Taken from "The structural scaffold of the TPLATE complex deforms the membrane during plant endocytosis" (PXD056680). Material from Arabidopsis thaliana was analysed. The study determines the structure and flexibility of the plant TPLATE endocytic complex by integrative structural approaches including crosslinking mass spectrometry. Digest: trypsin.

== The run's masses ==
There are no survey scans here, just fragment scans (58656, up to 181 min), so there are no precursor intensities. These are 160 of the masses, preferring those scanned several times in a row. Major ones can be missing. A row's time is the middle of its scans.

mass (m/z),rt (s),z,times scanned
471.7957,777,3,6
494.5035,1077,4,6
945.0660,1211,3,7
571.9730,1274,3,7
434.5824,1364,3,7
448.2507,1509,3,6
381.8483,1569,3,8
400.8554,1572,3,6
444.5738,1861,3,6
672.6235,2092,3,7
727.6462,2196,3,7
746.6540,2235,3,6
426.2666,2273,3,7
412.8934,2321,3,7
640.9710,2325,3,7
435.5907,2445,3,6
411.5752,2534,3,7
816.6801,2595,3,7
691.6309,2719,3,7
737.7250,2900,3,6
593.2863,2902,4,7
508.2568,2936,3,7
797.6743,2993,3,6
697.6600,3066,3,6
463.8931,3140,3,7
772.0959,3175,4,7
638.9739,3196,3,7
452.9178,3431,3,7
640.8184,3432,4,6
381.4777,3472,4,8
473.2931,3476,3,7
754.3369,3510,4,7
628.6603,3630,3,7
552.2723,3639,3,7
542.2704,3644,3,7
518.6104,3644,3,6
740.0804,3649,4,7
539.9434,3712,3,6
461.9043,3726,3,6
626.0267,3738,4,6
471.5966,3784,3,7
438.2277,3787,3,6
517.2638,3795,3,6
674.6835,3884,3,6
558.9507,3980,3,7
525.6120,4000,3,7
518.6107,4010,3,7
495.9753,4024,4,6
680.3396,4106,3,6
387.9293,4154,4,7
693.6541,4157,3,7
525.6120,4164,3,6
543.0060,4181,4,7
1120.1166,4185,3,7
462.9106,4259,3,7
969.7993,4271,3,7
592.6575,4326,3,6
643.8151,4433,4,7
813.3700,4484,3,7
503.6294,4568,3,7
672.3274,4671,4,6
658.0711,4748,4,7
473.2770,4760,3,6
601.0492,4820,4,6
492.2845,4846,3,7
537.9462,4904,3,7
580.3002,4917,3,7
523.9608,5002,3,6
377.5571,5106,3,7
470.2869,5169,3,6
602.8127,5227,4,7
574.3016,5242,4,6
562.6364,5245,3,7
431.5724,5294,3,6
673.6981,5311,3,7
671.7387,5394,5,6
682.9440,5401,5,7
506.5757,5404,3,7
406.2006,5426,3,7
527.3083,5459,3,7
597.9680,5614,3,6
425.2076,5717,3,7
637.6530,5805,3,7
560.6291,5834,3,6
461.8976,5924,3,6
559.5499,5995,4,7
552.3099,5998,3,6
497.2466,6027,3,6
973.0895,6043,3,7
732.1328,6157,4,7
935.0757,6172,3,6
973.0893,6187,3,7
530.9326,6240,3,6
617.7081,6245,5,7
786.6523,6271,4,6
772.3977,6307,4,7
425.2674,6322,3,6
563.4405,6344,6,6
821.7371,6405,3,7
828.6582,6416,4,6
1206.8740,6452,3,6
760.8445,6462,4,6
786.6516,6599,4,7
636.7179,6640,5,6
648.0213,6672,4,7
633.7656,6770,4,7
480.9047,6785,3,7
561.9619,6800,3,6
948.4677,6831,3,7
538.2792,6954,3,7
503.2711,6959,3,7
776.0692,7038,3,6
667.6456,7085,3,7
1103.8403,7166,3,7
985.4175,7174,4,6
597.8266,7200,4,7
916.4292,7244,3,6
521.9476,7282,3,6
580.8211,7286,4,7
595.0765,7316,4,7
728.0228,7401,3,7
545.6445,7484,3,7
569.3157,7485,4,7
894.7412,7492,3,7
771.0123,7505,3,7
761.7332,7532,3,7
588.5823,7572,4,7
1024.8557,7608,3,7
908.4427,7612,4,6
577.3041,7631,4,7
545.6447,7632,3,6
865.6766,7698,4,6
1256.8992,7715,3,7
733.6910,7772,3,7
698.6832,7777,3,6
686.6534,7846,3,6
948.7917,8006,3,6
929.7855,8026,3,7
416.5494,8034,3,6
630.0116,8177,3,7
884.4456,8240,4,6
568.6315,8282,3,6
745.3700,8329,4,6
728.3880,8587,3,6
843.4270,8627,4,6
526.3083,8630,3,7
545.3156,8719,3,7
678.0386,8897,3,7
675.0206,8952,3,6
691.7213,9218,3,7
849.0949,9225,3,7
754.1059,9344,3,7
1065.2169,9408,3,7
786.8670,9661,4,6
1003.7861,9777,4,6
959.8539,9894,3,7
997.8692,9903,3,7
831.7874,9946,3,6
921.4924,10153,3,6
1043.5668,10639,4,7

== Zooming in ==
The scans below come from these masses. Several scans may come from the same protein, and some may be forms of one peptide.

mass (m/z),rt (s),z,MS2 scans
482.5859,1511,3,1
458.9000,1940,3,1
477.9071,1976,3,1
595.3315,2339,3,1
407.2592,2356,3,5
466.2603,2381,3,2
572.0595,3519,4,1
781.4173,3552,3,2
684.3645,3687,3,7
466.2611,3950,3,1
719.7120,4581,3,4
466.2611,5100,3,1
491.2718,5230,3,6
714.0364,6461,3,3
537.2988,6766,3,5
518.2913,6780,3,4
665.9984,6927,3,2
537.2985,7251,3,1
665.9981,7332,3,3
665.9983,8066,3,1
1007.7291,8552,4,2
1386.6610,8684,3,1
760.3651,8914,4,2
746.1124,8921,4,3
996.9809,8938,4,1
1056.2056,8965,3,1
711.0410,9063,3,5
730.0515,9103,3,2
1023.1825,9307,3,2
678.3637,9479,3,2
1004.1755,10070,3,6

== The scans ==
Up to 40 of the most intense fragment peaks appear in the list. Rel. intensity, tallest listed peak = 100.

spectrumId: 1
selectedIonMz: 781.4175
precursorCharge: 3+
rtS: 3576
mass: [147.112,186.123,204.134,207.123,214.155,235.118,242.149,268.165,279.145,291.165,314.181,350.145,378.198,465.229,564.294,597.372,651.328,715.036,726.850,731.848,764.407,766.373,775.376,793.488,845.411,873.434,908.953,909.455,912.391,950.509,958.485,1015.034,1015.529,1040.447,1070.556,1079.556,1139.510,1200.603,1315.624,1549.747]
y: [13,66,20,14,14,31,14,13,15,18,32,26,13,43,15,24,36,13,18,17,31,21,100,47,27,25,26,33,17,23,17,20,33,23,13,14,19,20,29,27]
Top hit: [Carbamidomethyl]-KQIVAPVPHDSYSVLSVSSSGK (more likely than not); K[Carbamidomethyl]QIVAPVPHDSYSVLSVSSSGK (less likely)
Protein: Transducin/WD40 repeat-like superfamily protein (TWD40-2, F4KIH8)
Fragment ions (best match):
147.112  y1
186.123  b1
204.134  y2
207.123  int(PH-CO)
214.155  int(QI-CO)
235.118  int(PH)
242.149  int(QI)
268.165  int(VAP)
291.165  y3
314.181  b2
350.145  int(PHD)
378.198  y4
465.229  y5
564.294  y6
597.372  b5
651.328  y7
726.850  y14²⁺
764.407  y8
766.373  y15-H2O²⁺
775.376  y15²⁺
793.488  b7
873.434  y17²⁺
908.953  y18²⁺
909.455  y18²⁺ isotope
950.509  y10
958.485  y19²⁺
1015.034  y20²⁺
1015.529  y20²⁺ isotope
1070.556  y21-NH3²⁺
1200.603  y12
1315.624  y13
1549.747  y15

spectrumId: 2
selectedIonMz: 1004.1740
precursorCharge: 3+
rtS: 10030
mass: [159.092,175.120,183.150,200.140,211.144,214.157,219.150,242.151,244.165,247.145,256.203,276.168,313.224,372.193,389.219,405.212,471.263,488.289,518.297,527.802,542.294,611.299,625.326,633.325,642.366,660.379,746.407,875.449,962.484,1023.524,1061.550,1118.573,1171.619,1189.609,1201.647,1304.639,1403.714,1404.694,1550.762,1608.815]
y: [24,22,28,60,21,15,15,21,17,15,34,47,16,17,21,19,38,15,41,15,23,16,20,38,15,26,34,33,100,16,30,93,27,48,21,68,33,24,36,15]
Top hit: QLFVATPTTIEC[Carbamidomethyl]VFVDAGVSEIDIETR (almost certain)
Protein: Transducin/WD40 repeat-like superfamily protein (TWD40-2, F4KIH8)
Fragment ions:
175.120  y1
214.157  a2
219.150  int(FV-CO)
242.151  b2
247.145  int(FV)
276.168  y2
372.193  b3-NH3
389.219  b3
405.212  y3
471.263  b4-NH3
488.289  b4
518.297  y4
542.294  b5-NH3
633.325  y5
642.366  b6-H2O
660.379  b6
746.407  y6
875.449  y7
962.484  y8
1061.550  y9
1118.573  y10
1189.609  y11
1201.647  b11
1304.639  y12
1403.714  y13
1550.762  y14

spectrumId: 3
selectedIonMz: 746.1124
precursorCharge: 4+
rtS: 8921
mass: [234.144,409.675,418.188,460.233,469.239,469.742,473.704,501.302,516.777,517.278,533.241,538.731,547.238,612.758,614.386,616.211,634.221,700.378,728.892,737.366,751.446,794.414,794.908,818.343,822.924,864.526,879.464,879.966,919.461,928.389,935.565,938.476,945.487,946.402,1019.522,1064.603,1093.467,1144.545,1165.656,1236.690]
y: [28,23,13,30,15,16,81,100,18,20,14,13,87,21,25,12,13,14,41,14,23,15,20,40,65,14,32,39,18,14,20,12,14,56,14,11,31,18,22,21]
Top hit: EHHDDLAQFMLGMGYATEALHLPGISK (almost certain)
Protein: Transducin/WD40 repeat-like superfamily protein (TWD40-2, F4KIH8)
Fragment ions:
234.144  y2
409.675  b7²⁺
473.704  b8²⁺
501.302  y5
547.238  b9²⁺
612.758  b10²⁺
614.386  y6
616.211  b5-H2O
634.221  b5
700.378  y13²⁺
728.892  y14²⁺
751.446  y7
794.414  y15²⁺
818.343  b7
822.924  y16²⁺
864.526  y8
879.464  y17²⁺
879.966  y17²⁺ isotope
928.389  b8-H2O
935.565  y9
946.402  b8
1064.603  y10
1093.467  b9
1165.656  y11
1236.690  y12

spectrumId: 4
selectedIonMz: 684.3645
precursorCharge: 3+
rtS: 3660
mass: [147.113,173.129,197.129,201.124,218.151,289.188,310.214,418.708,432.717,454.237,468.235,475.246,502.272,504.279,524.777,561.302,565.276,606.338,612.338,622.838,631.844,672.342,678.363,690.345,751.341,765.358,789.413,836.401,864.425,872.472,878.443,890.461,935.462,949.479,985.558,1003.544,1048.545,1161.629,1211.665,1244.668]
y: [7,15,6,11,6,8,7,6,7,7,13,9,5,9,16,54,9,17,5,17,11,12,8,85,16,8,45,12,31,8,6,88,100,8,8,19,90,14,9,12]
Top hit: AVAEH[Carbamidomethyl]GELALITVEGSQAAK (about even); [Carbamidomethyl]-AVAEHGELALITVEGSQAAK (less likely); AVAEHGE[Carbamidomethyl]LALITVEGSQAAK (less likely); AVAE[Carbamidomethyl]HGELALITVEGSQAAK (less likely)
Protein: Transducin/WD40 repeat-like superfamily protein (TWD40-2, F4KIH8), if the peptide is right
Fragment ions (best match):
147.113  y1
201.124  y2-NH3
218.151  y2
289.188  y3
432.717  b8²⁺
468.235  b9²⁺
502.272  y10²⁺
504.279  y5
524.777  b10²⁺
561.302  y6
565.276  b5
622.838  b12-H2O²⁺
631.844  b12²⁺
678.363  prec-H2O³⁺
690.345  y7
751.341  b7
789.413  y8
864.425  b8
890.461  y9
935.462  b9
1003.544  y10
1048.545  b10
1161.629  b11
1244.668  b12-H2O

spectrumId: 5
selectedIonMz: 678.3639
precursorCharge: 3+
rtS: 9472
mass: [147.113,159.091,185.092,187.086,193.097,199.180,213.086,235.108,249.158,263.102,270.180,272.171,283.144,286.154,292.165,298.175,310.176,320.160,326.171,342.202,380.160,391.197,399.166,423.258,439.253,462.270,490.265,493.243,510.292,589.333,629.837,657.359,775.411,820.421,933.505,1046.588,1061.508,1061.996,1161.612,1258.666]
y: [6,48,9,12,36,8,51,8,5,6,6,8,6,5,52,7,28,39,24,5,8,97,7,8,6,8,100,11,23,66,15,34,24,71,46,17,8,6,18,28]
Top hit: [Carbamidomethyl]-YVAVVWPDILYFSIYK (more likely than not)
Protein: Transducin/WD40 repeat-like superfamily protein (TWD40-2, F4KIH8), if the peptide is right
Fragment ions:
147.113  y1
159.091  imm W
185.092  int(PD-CO)
193.097  a1
213.086  int(PD)
235.108  int(FS)
270.180  int(VAV)
286.154  int(VW)
292.165  a2
310.176  y2
320.160  b2
326.171  int(PDI)
342.202  int(DIL)
391.197  b3
399.166  int(WPD)
423.258  y3
439.253  int(PDIL)
462.270  a4
490.265  b4
510.292  y4
589.333  b5
629.837  y10²⁺
657.359  y5
775.411  b6
820.421  y6
933.505  y7
1046.588  y8
1161.612  y9
1258.666  y10

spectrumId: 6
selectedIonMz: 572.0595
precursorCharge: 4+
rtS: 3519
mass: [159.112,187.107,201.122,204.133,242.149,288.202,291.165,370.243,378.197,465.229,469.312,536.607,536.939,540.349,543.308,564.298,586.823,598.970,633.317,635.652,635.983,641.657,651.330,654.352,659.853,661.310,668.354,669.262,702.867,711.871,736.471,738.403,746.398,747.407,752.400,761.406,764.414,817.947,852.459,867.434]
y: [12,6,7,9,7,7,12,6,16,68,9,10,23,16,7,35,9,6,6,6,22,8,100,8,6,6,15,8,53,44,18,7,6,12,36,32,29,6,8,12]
Top hit: KQIVAPVPHDSYSVLSVSSSGK (almost certain)
Protein: Transducin/WD40 repeat-like superfamily protein (TWD40-2, F4KIH8)
Fragment ions:
187.107  y2-NH3
201.122  int(LS)
204.133  y2
242.149  int(QI)
291.165  y3
370.243  b3
378.197  y4
465.229  y5
469.312  b4
540.349  b5
543.308  b10²⁺
564.298  y6
586.823  b11²⁺
633.317  y7-H2O
651.330  y7
668.354  b12²⁺
702.867  b13-H2O²⁺
711.871  b13²⁺
736.471  b7
746.398  y8-H2O
752.400  b14-H2O²⁺
761.406  b14²⁺
764.414  y8
817.947  b15²⁺
852.459  b16-H2O²⁺

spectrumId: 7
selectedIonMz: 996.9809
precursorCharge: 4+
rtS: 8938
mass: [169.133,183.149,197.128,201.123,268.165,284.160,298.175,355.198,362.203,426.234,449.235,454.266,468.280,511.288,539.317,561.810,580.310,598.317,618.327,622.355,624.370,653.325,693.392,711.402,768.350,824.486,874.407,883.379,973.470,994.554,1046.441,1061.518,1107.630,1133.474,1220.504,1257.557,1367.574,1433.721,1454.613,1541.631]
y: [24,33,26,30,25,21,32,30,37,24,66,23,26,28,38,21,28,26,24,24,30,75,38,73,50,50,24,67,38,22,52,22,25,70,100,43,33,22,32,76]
Top hit: ISPVAATAISTIQSMPLSGFGNSNVSSFSSYDDGFSSQK (highly likely)
Protein: Transducin/WD40 repeat-like superfamily protein (TWD40-2, F4KIH8)
Fragment ions:
169.133  int(PV-CO)
197.128  int(PV)
201.123  b2
268.165  int(PVA)
284.160  int(SPV)
298.175  b3
355.198  int(SPVA)
362.203  y3
449.235  y4
468.280  b5
511.288  int(PVAATA)
539.317  b6
622.355  b7-H2O
653.325  y6
693.392  b8-H2O
711.402  b8
768.350  y7
824.486  b9
883.379  y8
994.554  b11-H2O
1046.441  y9
1107.630  b12-H2O
1133.474  y10
1220.504  y11
1257.557  y24²⁺
1367.574  y12
1454.613  y13
1541.631  y14

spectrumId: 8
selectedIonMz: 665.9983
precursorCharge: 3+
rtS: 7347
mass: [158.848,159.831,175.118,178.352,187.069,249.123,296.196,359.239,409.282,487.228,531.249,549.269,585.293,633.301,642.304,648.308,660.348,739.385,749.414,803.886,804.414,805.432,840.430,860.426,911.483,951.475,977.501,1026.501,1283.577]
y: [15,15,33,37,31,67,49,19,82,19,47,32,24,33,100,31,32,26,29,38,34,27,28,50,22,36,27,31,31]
Top hit: EFLD[Dehydrated]LIDAADATGHADIAR (more likely than not); EFLDLID[Dehydrated]AADATGHADIAR (less likely)
Protein: Transducin/WD40 repeat-like superfamily protein (TWD40-2, F4KIH8)
Fragment ions (best match):
175.118  y1
187.069  int(DA)
249.123  a2
359.239  y3
487.228  b4
549.269  y11²⁺
633.301  y13-H2O²⁺
642.304  y13²⁺
739.385  y7
803.886  y16²⁺
840.430  y8
860.426  y17²⁺
911.483  y9
1026.501  y10
1283.577  y13

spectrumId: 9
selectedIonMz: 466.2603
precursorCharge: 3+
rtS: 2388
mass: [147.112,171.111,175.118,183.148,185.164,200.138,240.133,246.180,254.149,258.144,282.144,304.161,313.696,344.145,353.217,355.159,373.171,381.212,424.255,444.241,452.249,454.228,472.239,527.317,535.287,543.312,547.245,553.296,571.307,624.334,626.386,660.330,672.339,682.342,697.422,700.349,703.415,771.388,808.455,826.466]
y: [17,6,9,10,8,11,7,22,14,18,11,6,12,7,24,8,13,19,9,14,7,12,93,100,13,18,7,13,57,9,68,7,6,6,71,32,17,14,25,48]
Top hit: KEDVVEAVE[Dehydrated]GIVK (highly likely)
Protein: Transducin/WD40 repeat-like superfamily protein (TWD40-2, F4KIH8)
Fragment ions:
147.112  y1
171.111  int(AV)
240.133  b2-H2O
246.180  y2
258.144  b2
282.144  int(AVE[Dehydrated])
313.696  y6²⁺
344.145  int(EDV)
355.159  b3-H2O
373.171  b3
381.212  int(VE[Dehydrated]GI)
444.241  a4
454.228  b4-H2O
472.239  b4
527.317  y5
543.312  a5
553.296  b5-H2O
571.307  b5
626.386  y6
682.342  b6-H2O
697.422  y7
700.349  b6
771.388  b7
808.455  y8-H2O
826.466  y8

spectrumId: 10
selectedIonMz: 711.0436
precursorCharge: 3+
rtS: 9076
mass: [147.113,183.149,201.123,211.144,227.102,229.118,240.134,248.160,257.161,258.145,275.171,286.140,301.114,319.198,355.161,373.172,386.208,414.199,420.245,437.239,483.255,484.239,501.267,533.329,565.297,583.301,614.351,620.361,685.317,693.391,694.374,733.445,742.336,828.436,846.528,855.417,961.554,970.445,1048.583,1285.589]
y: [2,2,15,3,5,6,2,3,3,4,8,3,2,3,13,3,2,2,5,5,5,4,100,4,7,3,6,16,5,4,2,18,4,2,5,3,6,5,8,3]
Top hit: DIGQDGVGLDLSDILSLTATK (almost certain)
Protein: Transducin/WD40 repeat-like superfamily protein (TWD40-2, F4KIH8)
Fragment ions:
147.113  y1
201.123  a2
229.118  b2
248.160  y2
258.145  a3
286.140  b3
301.114  int(GQD)
319.198  y3
414.199  b4
420.245  y4
533.329  y5
620.361  y6
685.317  b7
733.445  y7
742.336  b8
846.528  y8
855.417  b9
961.554  y9
970.445  b10
1048.583  y10
1285.589  b13

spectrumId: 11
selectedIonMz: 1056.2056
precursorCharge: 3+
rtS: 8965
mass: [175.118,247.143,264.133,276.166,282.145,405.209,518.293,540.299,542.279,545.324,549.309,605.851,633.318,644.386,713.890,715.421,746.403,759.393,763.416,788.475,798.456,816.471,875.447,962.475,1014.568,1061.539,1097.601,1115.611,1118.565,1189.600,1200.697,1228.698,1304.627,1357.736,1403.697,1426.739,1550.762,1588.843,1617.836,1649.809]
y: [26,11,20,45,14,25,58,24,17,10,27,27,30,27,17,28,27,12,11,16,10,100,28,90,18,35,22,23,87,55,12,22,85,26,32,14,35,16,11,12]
Compared with scan 2, this peptide measures about 156.09 Da heavier. The peaks in common include scan 2's y7, y8, y9, y10, y11, y12, y13 and y14. Shifted by that mass: scan 2's b3 to 545.324 (b4 here), b4 to 644.386 (b5 here), b6 to 816.471 (b7 here), b11 to 1357.736 (b12 here).
Top hit: RQLFVATPTTIEC[Carbamidomethyl]VFVDAGVSEIDIETR (almost certain)
Protein: Transducin/WD40 repeat-like superfamily protein (TWD40-2, F4KIH8)
Fragment ions:
175.118  y1
247.143  int(FV)
276.166  y2
405.209  y3
518.293  y4
542.279  int(PTTIE)
545.324  b4
549.309  b10-H2O²⁺
605.851  b11-H2O²⁺
633.318  y5
644.386  b5
715.421  b6
746.403  y6
759.393  b13²⁺
788.475  a7
798.456  b7-H2O
816.471  b7
875.447  y7
962.475  y8
1014.568  b9
1061.539  y9
1097.601  b10-H2O
1115.611  b10
1118.565  y10
1189.600  y11
1228.698  b11
1304.627  y12
1357.736  b12
1403.697  y13
1550.762  y14

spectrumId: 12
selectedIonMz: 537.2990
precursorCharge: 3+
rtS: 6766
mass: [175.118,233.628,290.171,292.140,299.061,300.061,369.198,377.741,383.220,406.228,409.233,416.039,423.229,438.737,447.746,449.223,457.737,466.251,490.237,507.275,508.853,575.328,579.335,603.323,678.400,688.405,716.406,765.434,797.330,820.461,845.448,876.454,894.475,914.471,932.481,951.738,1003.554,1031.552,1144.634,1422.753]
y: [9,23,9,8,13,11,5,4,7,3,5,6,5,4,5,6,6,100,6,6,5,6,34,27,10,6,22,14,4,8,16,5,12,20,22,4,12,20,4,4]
Top hit: DRFAILESVLPH[Carbamidomethyl]R (highly likely)
Protein: Transducin/WD40 repeat-like superfamily protein (TWD40-2, F4KIH8)
Fragment ions:
175.118  y1
233.628  y3²⁺
290.171  y4²⁺
292.140  int(PH[Carbamidomethyl])
369.198  y2
383.220  y6²⁺
423.229  b7²⁺
438.737  y7-H2O²⁺
447.746  y7²⁺
449.223  y3-NH3
457.737  b8-H2O²⁺
466.251  y3
490.237  b4
507.275  b9-H2O²⁺
575.328  a5
579.335  y4
603.323  b5
678.400  y5
716.406  b6
765.434  y6
845.448  b7
894.475  y7
914.471  b8-H2O
932.481  b8
1003.554  a9
1031.552  b9
1144.634  b10

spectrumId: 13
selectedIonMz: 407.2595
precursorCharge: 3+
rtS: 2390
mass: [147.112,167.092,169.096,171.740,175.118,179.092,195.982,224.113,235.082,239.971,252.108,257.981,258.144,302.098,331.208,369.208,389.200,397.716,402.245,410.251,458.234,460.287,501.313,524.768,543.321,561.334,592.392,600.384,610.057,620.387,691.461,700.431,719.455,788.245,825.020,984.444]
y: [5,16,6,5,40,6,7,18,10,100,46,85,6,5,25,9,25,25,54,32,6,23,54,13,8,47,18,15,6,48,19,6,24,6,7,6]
Top hit: RPVGPLVVAGVR (almost certain)
Protein: Transducin/WD40 repeat-like superfamily protein (TWD40-2, F4KIH8)
Fragment ions:
175.118  y1
331.208  y3
402.245  y4
410.251  b4
501.313  y5
592.392  a6
600.384  y6
620.387  b6
691.461  a7
719.455  b7

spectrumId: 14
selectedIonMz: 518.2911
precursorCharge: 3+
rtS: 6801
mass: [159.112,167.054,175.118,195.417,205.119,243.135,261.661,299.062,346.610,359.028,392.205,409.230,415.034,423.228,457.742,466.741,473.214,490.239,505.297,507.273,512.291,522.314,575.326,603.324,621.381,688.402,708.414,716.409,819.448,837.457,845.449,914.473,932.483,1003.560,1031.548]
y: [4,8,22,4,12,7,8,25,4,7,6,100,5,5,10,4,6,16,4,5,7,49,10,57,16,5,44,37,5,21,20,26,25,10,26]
Against scan 12, the neutral mass is about 57.02 Da lighter. Shared peaks include scan 12's b4, b5, b6, b7, b7²⁺, b8, b9 and y1. Moved by the same mass, divided by the ion's charge: that scan's y3 to 409.230, y3²⁺ to 205.119, y4 to 522.314, y4²⁺ to 261.661, y5 to 621.381.
Top hit: DRFAILESVLPHR (almost certain)
Protein: Transducin/WD40 repeat-like superfamily protein (TWD40-2, F4KIH8)
Fragment ions:
175.118  y1
205.119  y3²⁺
243.135  int(LE)
261.661  y4²⁺
392.205  y3-NH3
409.230  y3
423.228  b7²⁺
457.742  b8-H2O²⁺
466.741  b8²⁺
473.214  b4-NH3
490.239  b4
507.273  b9-H2O²⁺
512.291  prec-H2O³⁺
522.314  y4
575.326  a5
603.324  b5
621.381  y5
708.414  y6
716.409  b6
819.448  y7-H2O
837.457  y7
845.449  b7
914.473  b8-H2O
932.483  b8
1003.560  a9
1031.548  b9

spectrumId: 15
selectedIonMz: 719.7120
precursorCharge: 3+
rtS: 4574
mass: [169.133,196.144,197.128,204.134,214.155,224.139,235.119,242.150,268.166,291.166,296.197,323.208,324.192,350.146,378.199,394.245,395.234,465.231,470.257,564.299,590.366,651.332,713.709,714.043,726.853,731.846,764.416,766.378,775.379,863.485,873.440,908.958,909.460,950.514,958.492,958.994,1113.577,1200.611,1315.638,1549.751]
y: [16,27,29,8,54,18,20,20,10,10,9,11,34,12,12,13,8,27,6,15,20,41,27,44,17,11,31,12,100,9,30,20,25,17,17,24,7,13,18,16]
Against scan 6, the neutral mass is about 128.09 Da lighter. The peaks in common include that scan's y2, y3, y4, y5, y6, y7 and y8. Shifted by that mass: scan 6's b3 to 242.150 (b2 here).
Top hit: QIVAPVPHDSYSVLSVSSSGK (almost certain)
Protein: Transducin/WD40 repeat-like superfamily protein (TWD40-2, F4KIH8)
Fragment ions:
169.133  int(PV-CO)
197.128  int(PV)
204.134  y2
214.155  a2
224.139  b2-H2O
235.119  int(PH)
242.150  b2
268.166  int(VAP)
291.166  y3
323.208  b3-H2O
324.192  b3-NH3
350.146  int(PHD)
378.199  y4
394.245  b4-H2O
395.234  b4-NH3
465.231  y5
470.257  b9-H2O²⁺
564.299  y6
590.366  b6-H2O
651.332  y7
713.709  prec-H2O³⁺
714.043  prec-NH3³⁺
726.853  y14²⁺
764.416  y8
766.378  y15-H2O²⁺
775.379  y15²⁺
863.485  y9
873.440  y17²⁺
908.958  y18²⁺
909.460  y18²⁺ isotope
950.514  y10
958.492  y19²⁺
958.994  y19²⁺ isotope
1113.577  y11
1200.611  y12
1315.638  y13
1549.751  y15

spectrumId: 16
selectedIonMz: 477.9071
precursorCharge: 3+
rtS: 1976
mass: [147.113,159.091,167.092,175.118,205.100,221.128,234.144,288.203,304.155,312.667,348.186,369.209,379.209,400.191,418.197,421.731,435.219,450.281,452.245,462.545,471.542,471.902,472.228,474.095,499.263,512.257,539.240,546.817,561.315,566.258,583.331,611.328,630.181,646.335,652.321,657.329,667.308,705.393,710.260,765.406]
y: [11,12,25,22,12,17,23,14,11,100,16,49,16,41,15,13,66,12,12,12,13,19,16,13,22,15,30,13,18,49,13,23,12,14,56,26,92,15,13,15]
Top hit: [Carbamidomethyl]-ALHC[Carbamidomethyl]LLTMSNSK (less likely); ALH[Carbamidomethyl]C[Carbamidomethyl]LLTMSNSK (less likely)
Protein: Transducin/WD40 repeat-like superfamily protein (TWD40-2, F4KIH8), if the peptide is right
Fragment ions (best match):
147.113  y1
234.144  y2
348.186  y3
379.209  b3
418.197  y4-NH3
435.219  y4
471.902  prec-H2O³⁺
472.228  prec-NH3³⁺
539.240  b4
566.258  y5
652.321  b5
667.308  y6
765.406  b6

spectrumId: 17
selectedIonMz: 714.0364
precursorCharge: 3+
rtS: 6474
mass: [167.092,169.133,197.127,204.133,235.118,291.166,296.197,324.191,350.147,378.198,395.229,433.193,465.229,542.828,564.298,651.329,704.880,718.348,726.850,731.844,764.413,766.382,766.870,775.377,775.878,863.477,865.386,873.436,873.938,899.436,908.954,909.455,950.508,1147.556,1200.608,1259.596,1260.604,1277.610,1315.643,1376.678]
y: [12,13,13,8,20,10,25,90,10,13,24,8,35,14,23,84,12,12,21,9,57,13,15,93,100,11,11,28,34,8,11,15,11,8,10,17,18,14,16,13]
Relative to scan 15, the neutral mass is about 17.03 Da lighter. Shared peaks include scan 15's y9, y10, y12, y13, y14²⁺, y15²⁺, y17²⁺ and y18²⁺.
Top hit: [Gln->pyro-Glu]-QIVAPVPHDSYSVLSVSSSGK (almost certain)
Protein: Transducin/WD40 repeat-like superfamily protein (TWD40-2, F4KIH8)
Fragment ions:
197.127  a2
204.133  y2
235.118  int(PH)
291.166  y3
296.197  a3
324.191  b3
350.147  int(PHD)
378.198  y4
395.229  b4
465.229  y5
564.298  y6
651.329  y7
726.850  y14²⁺
764.413  y8
766.870  y15-NH3²⁺
775.377  y15²⁺
775.878  y15²⁺ isotope
863.477  y9
873.436  y17²⁺
873.938  y17²⁺ isotope
908.954  y18²⁺
909.455  y18²⁺ isotope
950.508  y10
1200.608  y12
1259.596  b12-H2O
1260.604  b12-H2O isotope
1277.610  b12
1315.643  y13
1376.678  b13

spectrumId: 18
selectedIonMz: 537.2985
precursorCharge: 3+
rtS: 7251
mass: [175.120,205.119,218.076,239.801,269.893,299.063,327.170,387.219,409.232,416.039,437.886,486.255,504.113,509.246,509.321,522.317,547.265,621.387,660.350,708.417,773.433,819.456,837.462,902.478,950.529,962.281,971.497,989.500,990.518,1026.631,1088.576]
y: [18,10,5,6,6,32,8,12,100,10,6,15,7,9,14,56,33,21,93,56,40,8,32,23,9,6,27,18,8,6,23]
Against scan 14, this peptide measures about 57.02 Da heavier. Shared peaks include scan 14's y1, y3, y3²⁺, y4, y5, y6 and y7. Shifted by that mass: scan 14's b4 to 547.265, b5 to 660.350, b6 to 773.433, b7 to 902.478, b8 to 989.500.
Top hit: [Carbamidomethyl]-DRFAILESVLPHR (more likely than not); D[Carbamidomethyl]RFAILESVLPHR (less likely)
Protein: Transducin/WD40 repeat-like superfamily protein (TWD40-2, F4KIH8), if the peptide is right
Fragment ions (best match):
175.120  y1
205.119  y3²⁺
387.219  b6²⁺
409.232  y3
486.255  b8-H2O²⁺
522.317  y4
547.265  b4
621.387  y5
660.350  b5
708.417  y6
773.433  b6
819.456  y7-H2O
837.462  y7
902.478  b7
971.497  b8-H2O
989.500  b8
1088.576  b9

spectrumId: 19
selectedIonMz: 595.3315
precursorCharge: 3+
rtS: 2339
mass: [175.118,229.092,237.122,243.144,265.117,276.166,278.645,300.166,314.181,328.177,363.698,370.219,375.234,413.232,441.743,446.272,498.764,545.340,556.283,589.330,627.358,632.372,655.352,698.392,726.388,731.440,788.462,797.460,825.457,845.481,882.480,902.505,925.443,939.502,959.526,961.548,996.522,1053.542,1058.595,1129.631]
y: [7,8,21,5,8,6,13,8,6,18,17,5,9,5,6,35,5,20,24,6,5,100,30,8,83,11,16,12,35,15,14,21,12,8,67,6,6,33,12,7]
Top hit: RVNE[Carbamidomethyl]VAVGGGGVSVAVTR (about even); [Carbamidomethyl]-RVNEVAVGGGGVSVAVTR (less likely)
Protein: Transducin/WD40 repeat-like superfamily protein (TWD40-2, F4KIH8)
Fragment ions (best match):
175.118  y1
229.092  int(GGGG)
276.166  y2
278.645  b4²⁺
328.177  b5²⁺
363.698  b6²⁺
370.219  b3
375.234  y3
413.232  b7²⁺
441.743  b8²⁺
446.272  y4
498.764  b10²⁺
545.340  y5
556.283  b4
589.330  prec-H2O³⁺
627.358  a5
632.372  y6
655.352  b5
698.392  a6
726.388  b6
731.440  y7
788.462  y8
797.460  a7
825.457  b7
845.481  y9
882.480  b8
902.505  y10
939.502  b9
959.526  y11
996.522  b10
1053.542  b11
1058.595  y12
1129.631  y13

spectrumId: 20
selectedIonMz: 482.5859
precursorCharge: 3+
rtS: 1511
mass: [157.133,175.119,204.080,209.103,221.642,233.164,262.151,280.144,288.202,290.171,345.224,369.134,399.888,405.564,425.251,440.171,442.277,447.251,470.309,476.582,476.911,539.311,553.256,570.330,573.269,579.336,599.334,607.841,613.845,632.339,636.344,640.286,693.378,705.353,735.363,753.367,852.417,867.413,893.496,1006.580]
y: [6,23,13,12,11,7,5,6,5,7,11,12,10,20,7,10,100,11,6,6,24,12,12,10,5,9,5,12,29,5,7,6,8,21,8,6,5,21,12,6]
Top hit: C[Carbamidomethyl]AHAISLNHPGIR (almost certain)
Protein: Transducin/WD40 repeat-like superfamily protein (TWD40-2, F4KIH8)
Fragment ions:
175.119  y1
204.080  a2
209.103  int(AH)
221.642  y4²⁺
288.202  y2
290.171  y5²⁺
345.224  y3
369.134  b3
405.564  y11³⁺
425.251  y4-NH3
440.171  b4
442.277  y4
447.251  y8²⁺
476.582  prec-H2O³⁺
476.911  prec-NH3³⁺
539.311  y10²⁺
553.256  b5
579.336  y5
607.841  y11²⁺
640.286  b6
693.378  y6
735.363  b7-H2O
753.367  b7
867.413  b8
893.496  y8
1006.580  y9

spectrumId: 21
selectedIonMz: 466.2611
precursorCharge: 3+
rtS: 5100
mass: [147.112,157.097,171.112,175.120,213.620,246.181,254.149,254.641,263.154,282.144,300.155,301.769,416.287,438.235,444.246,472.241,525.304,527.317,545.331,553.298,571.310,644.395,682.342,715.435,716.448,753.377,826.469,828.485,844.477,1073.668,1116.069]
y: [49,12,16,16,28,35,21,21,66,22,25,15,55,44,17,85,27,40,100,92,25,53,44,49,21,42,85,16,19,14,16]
The same precursor as scan 9, but 45 min later. A modification may sit on another residue here, which would move the fragments between the two sites. Recurring here: that scan's b4, b5, y1, y2 and y8.
Top hit: KEDVVE[Dehydrated]AVEGIVK (more likely than not); KED[Dehydrated]VVEAVEGIVK (less likely); KE[Dehydrated]DVVEAVEGIVK (less likely)
Protein: Transducin/WD40 repeat-like superfamily protein (TWD40-2, F4KIH8)
Fragment ions (best match):
147.112  y1
171.112  int(AV)
246.181  y2
282.144  int(VE[Dehydrated]A)
300.155  int(AVE)
416.287  y4
444.246  a4
472.241  b4
527.317  y5-H2O
545.331  y5
553.298  b5-H2O
571.310  b5
644.395  y6
682.342  b6
715.435  y7
753.377  b7
826.469  y8

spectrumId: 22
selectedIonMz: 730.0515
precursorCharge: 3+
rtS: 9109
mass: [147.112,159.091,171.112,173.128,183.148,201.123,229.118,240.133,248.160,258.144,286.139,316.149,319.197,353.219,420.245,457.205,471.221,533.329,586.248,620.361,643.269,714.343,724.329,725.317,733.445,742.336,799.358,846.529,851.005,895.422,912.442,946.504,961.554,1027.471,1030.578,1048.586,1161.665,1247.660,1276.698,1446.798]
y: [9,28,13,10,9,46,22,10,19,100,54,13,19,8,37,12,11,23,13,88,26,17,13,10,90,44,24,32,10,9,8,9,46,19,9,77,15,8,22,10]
Top hit: [Carbamidomethyl]-DIGQDGVGLDLSDILSLTATK (less likely); DIGQD[Carbamidomethyl]GVGLDLSDILSLTATK (less likely); D[Carbamidomethyl]IGQDGVGLDLSDILSLTATK (less likely)
Protein: Transducin/WD40 repeat-like superfamily protein (TWD40-2, F4KIH8), if the peptide is right
Fragment ions (best match):
147.112  y1
171.112  int(IG)
173.128  int(LS-CO)
201.123  int(LS)
229.118  int(LD)
248.160  y2
258.144  a2
286.139  b2
316.149  int(DLS)
319.197  y3
420.245  y4
471.221  b4
533.329  y5
586.248  b5
620.361  y6
643.269  b6
714.343  a7
724.329  b7-H2O
733.445  y7
742.336  b7
799.358  b8
846.529  y8
895.422  b9-NH3
912.442  b9
961.554  y9
1027.471  b10
1030.578  y10-H2O
1048.586  y10
1161.665  y11
1276.698  y12
1446.798  y14

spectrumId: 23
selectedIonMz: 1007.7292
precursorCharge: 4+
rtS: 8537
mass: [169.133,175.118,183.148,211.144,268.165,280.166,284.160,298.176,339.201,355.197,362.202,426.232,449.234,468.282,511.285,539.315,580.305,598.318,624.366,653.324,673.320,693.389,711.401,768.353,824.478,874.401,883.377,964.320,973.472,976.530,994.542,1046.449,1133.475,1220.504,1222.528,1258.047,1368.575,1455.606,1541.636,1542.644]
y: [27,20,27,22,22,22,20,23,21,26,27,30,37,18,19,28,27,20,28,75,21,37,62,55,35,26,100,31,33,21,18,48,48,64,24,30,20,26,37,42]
Top hit: no confident match

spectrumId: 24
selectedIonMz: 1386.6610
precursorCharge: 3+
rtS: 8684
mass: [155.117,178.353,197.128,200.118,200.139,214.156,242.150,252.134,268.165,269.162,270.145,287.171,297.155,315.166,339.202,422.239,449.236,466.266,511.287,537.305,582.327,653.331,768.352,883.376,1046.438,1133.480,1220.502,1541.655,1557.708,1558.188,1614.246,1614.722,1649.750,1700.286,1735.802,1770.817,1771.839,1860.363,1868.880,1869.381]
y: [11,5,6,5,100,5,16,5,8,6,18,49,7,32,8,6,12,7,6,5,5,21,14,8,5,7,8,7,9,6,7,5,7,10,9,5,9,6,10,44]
Top hit: RISPVAATAISTIQSM[Oxidation]PLSGFGN[Deamidated]SNVSSFSSYDDGFSSQK (less likely); RISPVAATAISTIQSM[Oxidation]PLSGFGNSN[Deamidated]VSSFSSYDDGFSSQK (less likely); RISPVAATAISTIQSM[Oxidation]PLSGFGNSNVSSFSSYDDGFSSQK via the M+1 peak (less likely); RISPVAATAISTIQ[Deamidated]SM[Oxidation]PLSGFGNSNVSSFSSYDDGFSSQK (less likely)
Protein: Transducin/WD40 repeat-like superfamily protein (TWD40-2, F4KIH8), if the peptide is right
Fragment ions (best match):
339.202  b7-H2O²⁺
449.236  y4
653.331  y6
768.352  y7
883.376  y8
1046.438  y9
1133.480  y10
1220.502  y11
1541.655  y14

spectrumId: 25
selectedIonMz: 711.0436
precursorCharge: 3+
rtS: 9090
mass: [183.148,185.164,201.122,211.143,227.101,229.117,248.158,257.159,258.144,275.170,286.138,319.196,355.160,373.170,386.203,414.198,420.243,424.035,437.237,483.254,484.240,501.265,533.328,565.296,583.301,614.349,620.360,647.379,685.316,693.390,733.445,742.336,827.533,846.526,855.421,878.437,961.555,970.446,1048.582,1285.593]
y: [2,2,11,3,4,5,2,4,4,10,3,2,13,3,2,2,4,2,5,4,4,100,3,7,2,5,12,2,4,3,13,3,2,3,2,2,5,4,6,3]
The same precursor as scan 10 and at about the same time. The peaks in common include scan 10's y3, y4, y5, y6, y7, y8, y9 and y10.
Top hit: DIGQDGVGLDLSDILSLTATK (almost certain)
Protein: Transducin/WD40 repeat-like superfamily protein (TWD40-2, F4KIH8)
Fragment ions:
201.122  a2
229.117  b2
248.158  y2
258.144  a3
286.138  b3
319.196  y3
386.203  a4
414.198  b4
420.243  y4
533.328  y5
620.360  y6
685.316  b7
733.445  y7
742.336  b8
846.526  y8
855.421  b9
961.555  y9
970.446  b10
1048.582  y10
1285.593  b13

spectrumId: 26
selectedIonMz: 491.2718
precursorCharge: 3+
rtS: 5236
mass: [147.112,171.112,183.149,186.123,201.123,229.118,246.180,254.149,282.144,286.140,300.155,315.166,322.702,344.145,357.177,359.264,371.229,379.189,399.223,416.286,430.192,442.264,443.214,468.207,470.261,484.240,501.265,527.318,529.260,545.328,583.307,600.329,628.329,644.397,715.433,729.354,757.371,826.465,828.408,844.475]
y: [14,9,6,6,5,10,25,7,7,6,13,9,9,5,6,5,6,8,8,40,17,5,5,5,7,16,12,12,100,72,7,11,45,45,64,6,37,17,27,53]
Top hit: [Carbamidomethyl]-KEDVVEAVEGIVK (more likely than not); K[Carbamidomethyl]EDVVEAVEGIVK (less likely)
Protein: Transducin/WD40 repeat-like superfamily protein (TWD40-2, F4KIH8)
Fragment ions (best match):
147.112  y1
171.112  int(AV)
186.123  b1
201.123  int(VE-CO)
229.118  int(VE)
246.180  y2
282.144  int(VEA-H2O)
286.140  int(VEG)
300.155  int(VEA)
315.166  b2
322.702  y6²⁺
344.145  int(EDV)
357.177  int(AVEG)
359.264  y3
379.189  b6²⁺
399.223  int(VVEA)
416.286  y4
430.192  b3
443.214  int(EDVV)
501.265  a4
527.318  y5-H2O
529.260  b4
545.328  y5
628.329  b5
644.397  y6
715.433  y7
757.371  b6
826.465  y8-H2O
828.408  b7
844.475  y8

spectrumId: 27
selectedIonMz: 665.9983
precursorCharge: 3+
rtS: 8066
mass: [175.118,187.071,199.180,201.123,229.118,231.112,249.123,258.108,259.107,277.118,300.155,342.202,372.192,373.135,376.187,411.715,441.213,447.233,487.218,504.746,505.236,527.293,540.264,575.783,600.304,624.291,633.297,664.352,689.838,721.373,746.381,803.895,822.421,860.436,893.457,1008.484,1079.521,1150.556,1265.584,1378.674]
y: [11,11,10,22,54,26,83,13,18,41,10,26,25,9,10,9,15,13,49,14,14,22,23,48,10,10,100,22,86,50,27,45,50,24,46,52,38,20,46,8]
Top hit: EFLDLIDAADATGHAD[Dehydrated]IAR (highly likely)
Protein: Transducin/WD40 repeat-like superfamily protein (TWD40-2, F4KIH8)
Fragment ions:
175.118  y1
187.071  int(DA)
201.123  int(LD-CO)
229.118  int(LD)
249.123  a2
258.108  int(DAA)
259.107  b2-H2O
277.118  b2
300.155  int(IDA)
342.202  int(LDL)
372.192  b3-H2O
373.135  int(DAAD)
376.187  int(FLD)
411.715  y8²⁺
447.233  y9²⁺
487.218  b4-H2O
504.746  y10²⁺
527.293  y5
540.264  y11²⁺
575.783  y12²⁺
600.304  b5-H2O
624.291  y13-H2O²⁺
633.297  y13²⁺
664.352  y6
689.838  y14²⁺
721.373  y7
746.381  y15²⁺
803.895  y16²⁺
822.421  y8
860.436  y17²⁺
893.457  y9
1008.484  y10
1079.521  y11
1150.556  y12
1265.584  y13
1378.674  y14

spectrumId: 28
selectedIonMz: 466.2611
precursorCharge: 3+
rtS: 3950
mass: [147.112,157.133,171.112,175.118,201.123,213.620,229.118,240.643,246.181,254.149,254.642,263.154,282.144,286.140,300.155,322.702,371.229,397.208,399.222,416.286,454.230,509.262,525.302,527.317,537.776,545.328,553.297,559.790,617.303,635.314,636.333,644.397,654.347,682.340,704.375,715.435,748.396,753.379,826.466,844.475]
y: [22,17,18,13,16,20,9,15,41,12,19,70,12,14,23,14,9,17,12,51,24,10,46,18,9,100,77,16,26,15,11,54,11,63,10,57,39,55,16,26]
Top hit: KED[Dehydrated]VVEAVEGIVK (about even); KE[Dehydrated]DVVEAVEGIVK (less likely)
Protein: Transducin/WD40 repeat-like superfamily protein (TWD40-2, F4KIH8)
Fragment ions (best match):
147.112  y1
171.112  int(AV)
201.123  int(VE-CO)
229.118  int(VE)
246.181  y2
282.144  int(VEA-H2O)
286.140  int(VEG)
300.155  int(VEA)
322.702  y6²⁺
399.222  int(VVEA)
416.286  y4
454.230  b4
525.302  a5
527.317  y5-H2O
545.328  y5
553.297  b5
644.397  y6
654.347  a6
682.340  b6
715.435  y7
753.379  b7
826.466  y8-H2O
844.475  y8

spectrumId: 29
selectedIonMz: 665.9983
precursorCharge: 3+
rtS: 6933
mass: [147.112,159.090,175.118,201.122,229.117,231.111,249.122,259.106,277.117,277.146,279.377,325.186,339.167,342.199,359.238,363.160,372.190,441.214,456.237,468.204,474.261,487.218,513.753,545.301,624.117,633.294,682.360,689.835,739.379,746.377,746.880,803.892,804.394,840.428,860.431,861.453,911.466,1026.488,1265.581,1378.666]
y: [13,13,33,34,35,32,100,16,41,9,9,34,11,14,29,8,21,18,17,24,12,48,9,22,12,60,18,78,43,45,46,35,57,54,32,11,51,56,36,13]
The same precursor as scan 27, but 19 min earlier. A modification may sit on another residue here, which would move the fragments between the two sites. Shared peaks include that scan's y1, y13, y13²⁺, y14, y14²⁺, y15²⁺, y16²⁺ and y17²⁺.
Top hit: EFLDLID[Dehydrated]AADATGHADIAR (highly likely)
Protein: Transducin/WD40 repeat-like superfamily protein (TWD40-2, F4KIH8)
Fragment ions:
175.118  y1
201.122  int(LD-CO)
229.117  int(LD)
249.122  a2
259.106  b2-H2O
277.117  b2
342.199  int(LDL)
359.238  y3
372.190  b3-H2O
456.237  y9²⁺
474.261  y4
487.218  b4-H2O
513.753  y10²⁺
545.301  y5
633.294  y13²⁺
682.360  y6
689.835  y14²⁺
739.379  y7
746.377  y15²⁺
746.880  y15²⁺ isotope
803.892  y16²⁺
804.394  y16²⁺ isotope
840.428  y8
860.431  y17²⁺
911.466  y9
1026.488  y10
1265.581  y13
1378.666  y14

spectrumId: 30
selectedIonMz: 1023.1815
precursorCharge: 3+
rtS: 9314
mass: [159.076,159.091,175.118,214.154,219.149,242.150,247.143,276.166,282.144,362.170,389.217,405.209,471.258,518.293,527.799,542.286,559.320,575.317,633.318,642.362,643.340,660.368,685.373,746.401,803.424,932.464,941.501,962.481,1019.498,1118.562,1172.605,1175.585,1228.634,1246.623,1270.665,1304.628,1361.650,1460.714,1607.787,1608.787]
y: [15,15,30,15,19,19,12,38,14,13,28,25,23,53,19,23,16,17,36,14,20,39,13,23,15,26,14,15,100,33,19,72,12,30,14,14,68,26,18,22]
Relative to scan 2, this peptide measures about 57.02 Da heavier. Shared peaks include that scan's b3, b6, y1, y2, y3, y4, y5 and y6. Shifted by that mass: scan 2's y7 to 932.464, y8 to 1019.498, y9 to 1118.562, y10 to 1175.585, y11 to 1246.623.
Top hit: QLFVATPTTIEC[Carbamidomethyl]VFVDAGVSE[Carbamidomethyl]IDIETR (more likely than not)
Protein: Transducin/WD40 repeat-like superfamily protein (TWD40-2, F4KIH8), if the peptide is right
Fragment ions:
175.118  y1
214.154  a2
219.149  int(FV-CO)
242.150  b2
247.143  int(FV)
276.166  y2
362.170  int(FVD)
389.217  b3
405.209  y3
471.258  b4-NH3
518.293  y4
559.320  b5
633.318  y5
642.362  b6-H2O
643.340  b6-NH3
660.368  b6
746.401  y6
932.464  y7
941.501  b9-H2O
1019.498  y8
1118.562  y9
1175.585  y10
1246.623  y11
1460.714  y13
1607.787  b14
1608.787  b14 isotope

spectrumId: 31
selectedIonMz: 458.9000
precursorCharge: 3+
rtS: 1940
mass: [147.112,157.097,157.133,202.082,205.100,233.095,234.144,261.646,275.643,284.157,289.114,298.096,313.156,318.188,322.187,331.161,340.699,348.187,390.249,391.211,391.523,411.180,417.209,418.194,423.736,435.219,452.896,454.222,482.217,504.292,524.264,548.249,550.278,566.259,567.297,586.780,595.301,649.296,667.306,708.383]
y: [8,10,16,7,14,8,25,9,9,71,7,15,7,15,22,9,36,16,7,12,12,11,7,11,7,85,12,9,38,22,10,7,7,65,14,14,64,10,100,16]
Top hit: ALHC[Carbamidomethyl]LLTMSNSK (almost certain)
Protein: Transducin/WD40 repeat-like superfamily protein (TWD40-2, F4KIH8)
Fragment ions:
147.112  y1
157.133  a2
202.082  int(SN)
205.100  int(TM-CO)
233.095  int(TM)
234.144  y2
289.114  int(SNS)
298.096  int(HC[Carbamidomethyl])
322.187  b3
331.161  y3-NH3
348.187  y3
411.180  int(LHC[Carbamidomethyl])
417.209  y4-H2O
418.194  y4-NH3
435.219  y4
452.896  prec-H2O³⁺
454.222  a4
482.217  b4
524.264  int(LHC[Carbamidomethyl]L)
548.249  y5-H2O
566.259  y5
586.780  y10-H2O²⁺
595.301  b5
649.296  y6-H2O
667.306  y6
708.383  b6

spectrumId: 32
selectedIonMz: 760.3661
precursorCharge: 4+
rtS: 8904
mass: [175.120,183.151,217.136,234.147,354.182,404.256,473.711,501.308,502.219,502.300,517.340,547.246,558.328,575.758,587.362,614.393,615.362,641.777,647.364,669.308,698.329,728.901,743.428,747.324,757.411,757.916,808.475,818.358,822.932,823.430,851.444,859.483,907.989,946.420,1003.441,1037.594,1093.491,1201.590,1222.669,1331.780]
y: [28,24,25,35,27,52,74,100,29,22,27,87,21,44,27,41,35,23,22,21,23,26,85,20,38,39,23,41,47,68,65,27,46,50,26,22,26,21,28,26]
Against scan 3, the neutral mass is about 57.01 Da heavier. Recurring here: scan 3's b7, b8, b8²⁺, b9, b9²⁺, y2, y5 and y6. Shifted by that mass, divided by the ion's charge: scan 3's y7 to 808.475, y13²⁺ to 728.901, y14²⁺ to 757.411, y15²⁺ to 822.932, y16²⁺ to 851.444.
Top hit: EHHDDLAQFMLGMGYATEALH[Carbamidomethyl]LPGISK (highly likely)
Protein: Transducin/WD40 repeat-like superfamily protein (TWD40-2, F4KIH8)
Fragment ions:
234.147  y2
404.256  y4
473.711  b8²⁺
501.308  y5
547.246  b9²⁺
614.393  y6
647.364  y12²⁺
669.308  b11²⁺
728.901  y13²⁺
757.411  y14²⁺
757.916  y14²⁺ isotope
808.475  y7
818.358  b7
822.932  y15²⁺
823.430  y15²⁺ isotope
851.444  y16²⁺
907.989  y17²⁺
946.420  b8
1093.491  b9

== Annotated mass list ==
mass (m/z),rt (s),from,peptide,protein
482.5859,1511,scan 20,C[Carbamidomethyl]AHAISLNHPGIR,TWD40-2
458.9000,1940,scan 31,ALHC[Carbamidomethyl]LLTMSNSK,TWD40-2
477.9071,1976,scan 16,[Carbamidomethyl]-ALHC[Carbamidomethyl]LLTMSNSK (only a guess),"TWD40-2, if the peptide is right"
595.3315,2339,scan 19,RVNE[Carbamidomethyl]VAVGGGGVSVAVTR (site uncertain),TWD40-2
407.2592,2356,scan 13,RPVGPLVVAGVR,TWD40-2
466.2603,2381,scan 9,KEDVVEAVE[Dehydrated]GIVK,TWD40-2
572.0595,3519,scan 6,KQIVAPVPHDSYSVLSVSSSGK,TWD40-2
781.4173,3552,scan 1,[Carbamidomethyl]-KQIVAPVPHDSYSVLSVSSSGK (site uncertain),TWD40-2
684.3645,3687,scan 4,AVAEH[Carbamidomethyl]GELALITVEGSQAAK (only a guess),"TWD40-2, if the peptide is right"
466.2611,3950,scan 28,KED[Dehydrated]VVEAVEGIVK (site uncertain),TWD40-2
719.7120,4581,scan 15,QIVAPVPHDSYSVLSVSSSGK,TWD40-2
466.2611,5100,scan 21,KEDVVE[Dehydrated]AVEGIVK (site uncertain),TWD40-2
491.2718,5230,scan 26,[Carbamidomethyl]-KEDVVEAVEGIVK (site uncertain),TWD40-2
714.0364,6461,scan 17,[Gln->pyro-Glu]-QIVAPVPHDSYSVLSVSSSGK,TWD40-2
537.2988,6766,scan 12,DRFAILESVLPH[Carbamidomethyl]R,TWD40-2
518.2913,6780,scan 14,DRFAILESVLPHR,TWD40-2
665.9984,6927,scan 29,EFLDLID[Dehydrated]AADATGHADIAR,TWD40-2
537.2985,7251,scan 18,[Carbamidomethyl]-DRFAILESVLPHR (uncertain),"TWD40-2, if the peptide is right"
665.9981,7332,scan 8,EFLD[Dehydrated]LIDAADATGHADIAR (site uncertain),TWD40-2
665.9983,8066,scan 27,EFLDLIDAADATGHAD[Dehydrated]IAR,TWD40-2
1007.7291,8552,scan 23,unassigned,-
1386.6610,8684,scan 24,RISPVAATAISTIQSM[Oxidation]PLSGFGN[Deamidated]SNVSSFSSYDDGFSSQK (only a guess),"TWD40-2, if the peptide is right"
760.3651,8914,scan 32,EHHDDLAQFMLGMGYATEALH[Carbamidomethyl]LPGISK,TWD40-2
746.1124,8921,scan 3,EHHDDLAQFMLGMGYATEALHLPGISK,TWD40-2
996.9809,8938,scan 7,ISPVAATAISTIQSMPLSGFGNSNVSSFSSYDDGFSSQK,TWD40-2
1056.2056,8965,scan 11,RQLFVATPTTIEC[Carbamidomethyl]VFVDAGVSEIDIETR,TWD40-2
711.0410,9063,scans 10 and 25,DIGQDGVGLDLSDILSLTATK,TWD40-2
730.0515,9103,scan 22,[Carbamidomethyl]-DIGQDGVGLDLSDILSLTATK (only a guess),"TWD40-2, if the peptide is right"
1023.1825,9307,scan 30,QLFVATPTTIEC[Carbamidomethyl]VFVDAGVSE[Carbamidomethyl]IDIETR (uncertain),"TWD40-2, if the peptide is right"
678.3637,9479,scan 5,[Carbamidomethyl]-YVAVVWPDILYFSIYK (uncertain),"TWD40-2, if the peptide is right"
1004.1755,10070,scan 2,QLFVATPTTIEC[Carbamidomethyl]VFVDAGVSEIDIETR,TWD40-2

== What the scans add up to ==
- Scans 1, 2, 3, 6, 7, 8, 9, 10, 11, 12, 13, 14, 15, 17, 19, 20, 21, 25, 26, 27, 28, 29, 31 and 32: 14 peptides of Transducin/WD40 repeat-like superfamily protein (TWD40-2, F4KIH8). These scans cover residues 470-491, 529-541, 620-658, 733-760, 841-858, 865-876, 888-900, 923-949, 965-1010 and 1014-1032 of its 1377 residues. Scans 4, 5, 16, 18, 22, 24 and 30 may belong here too.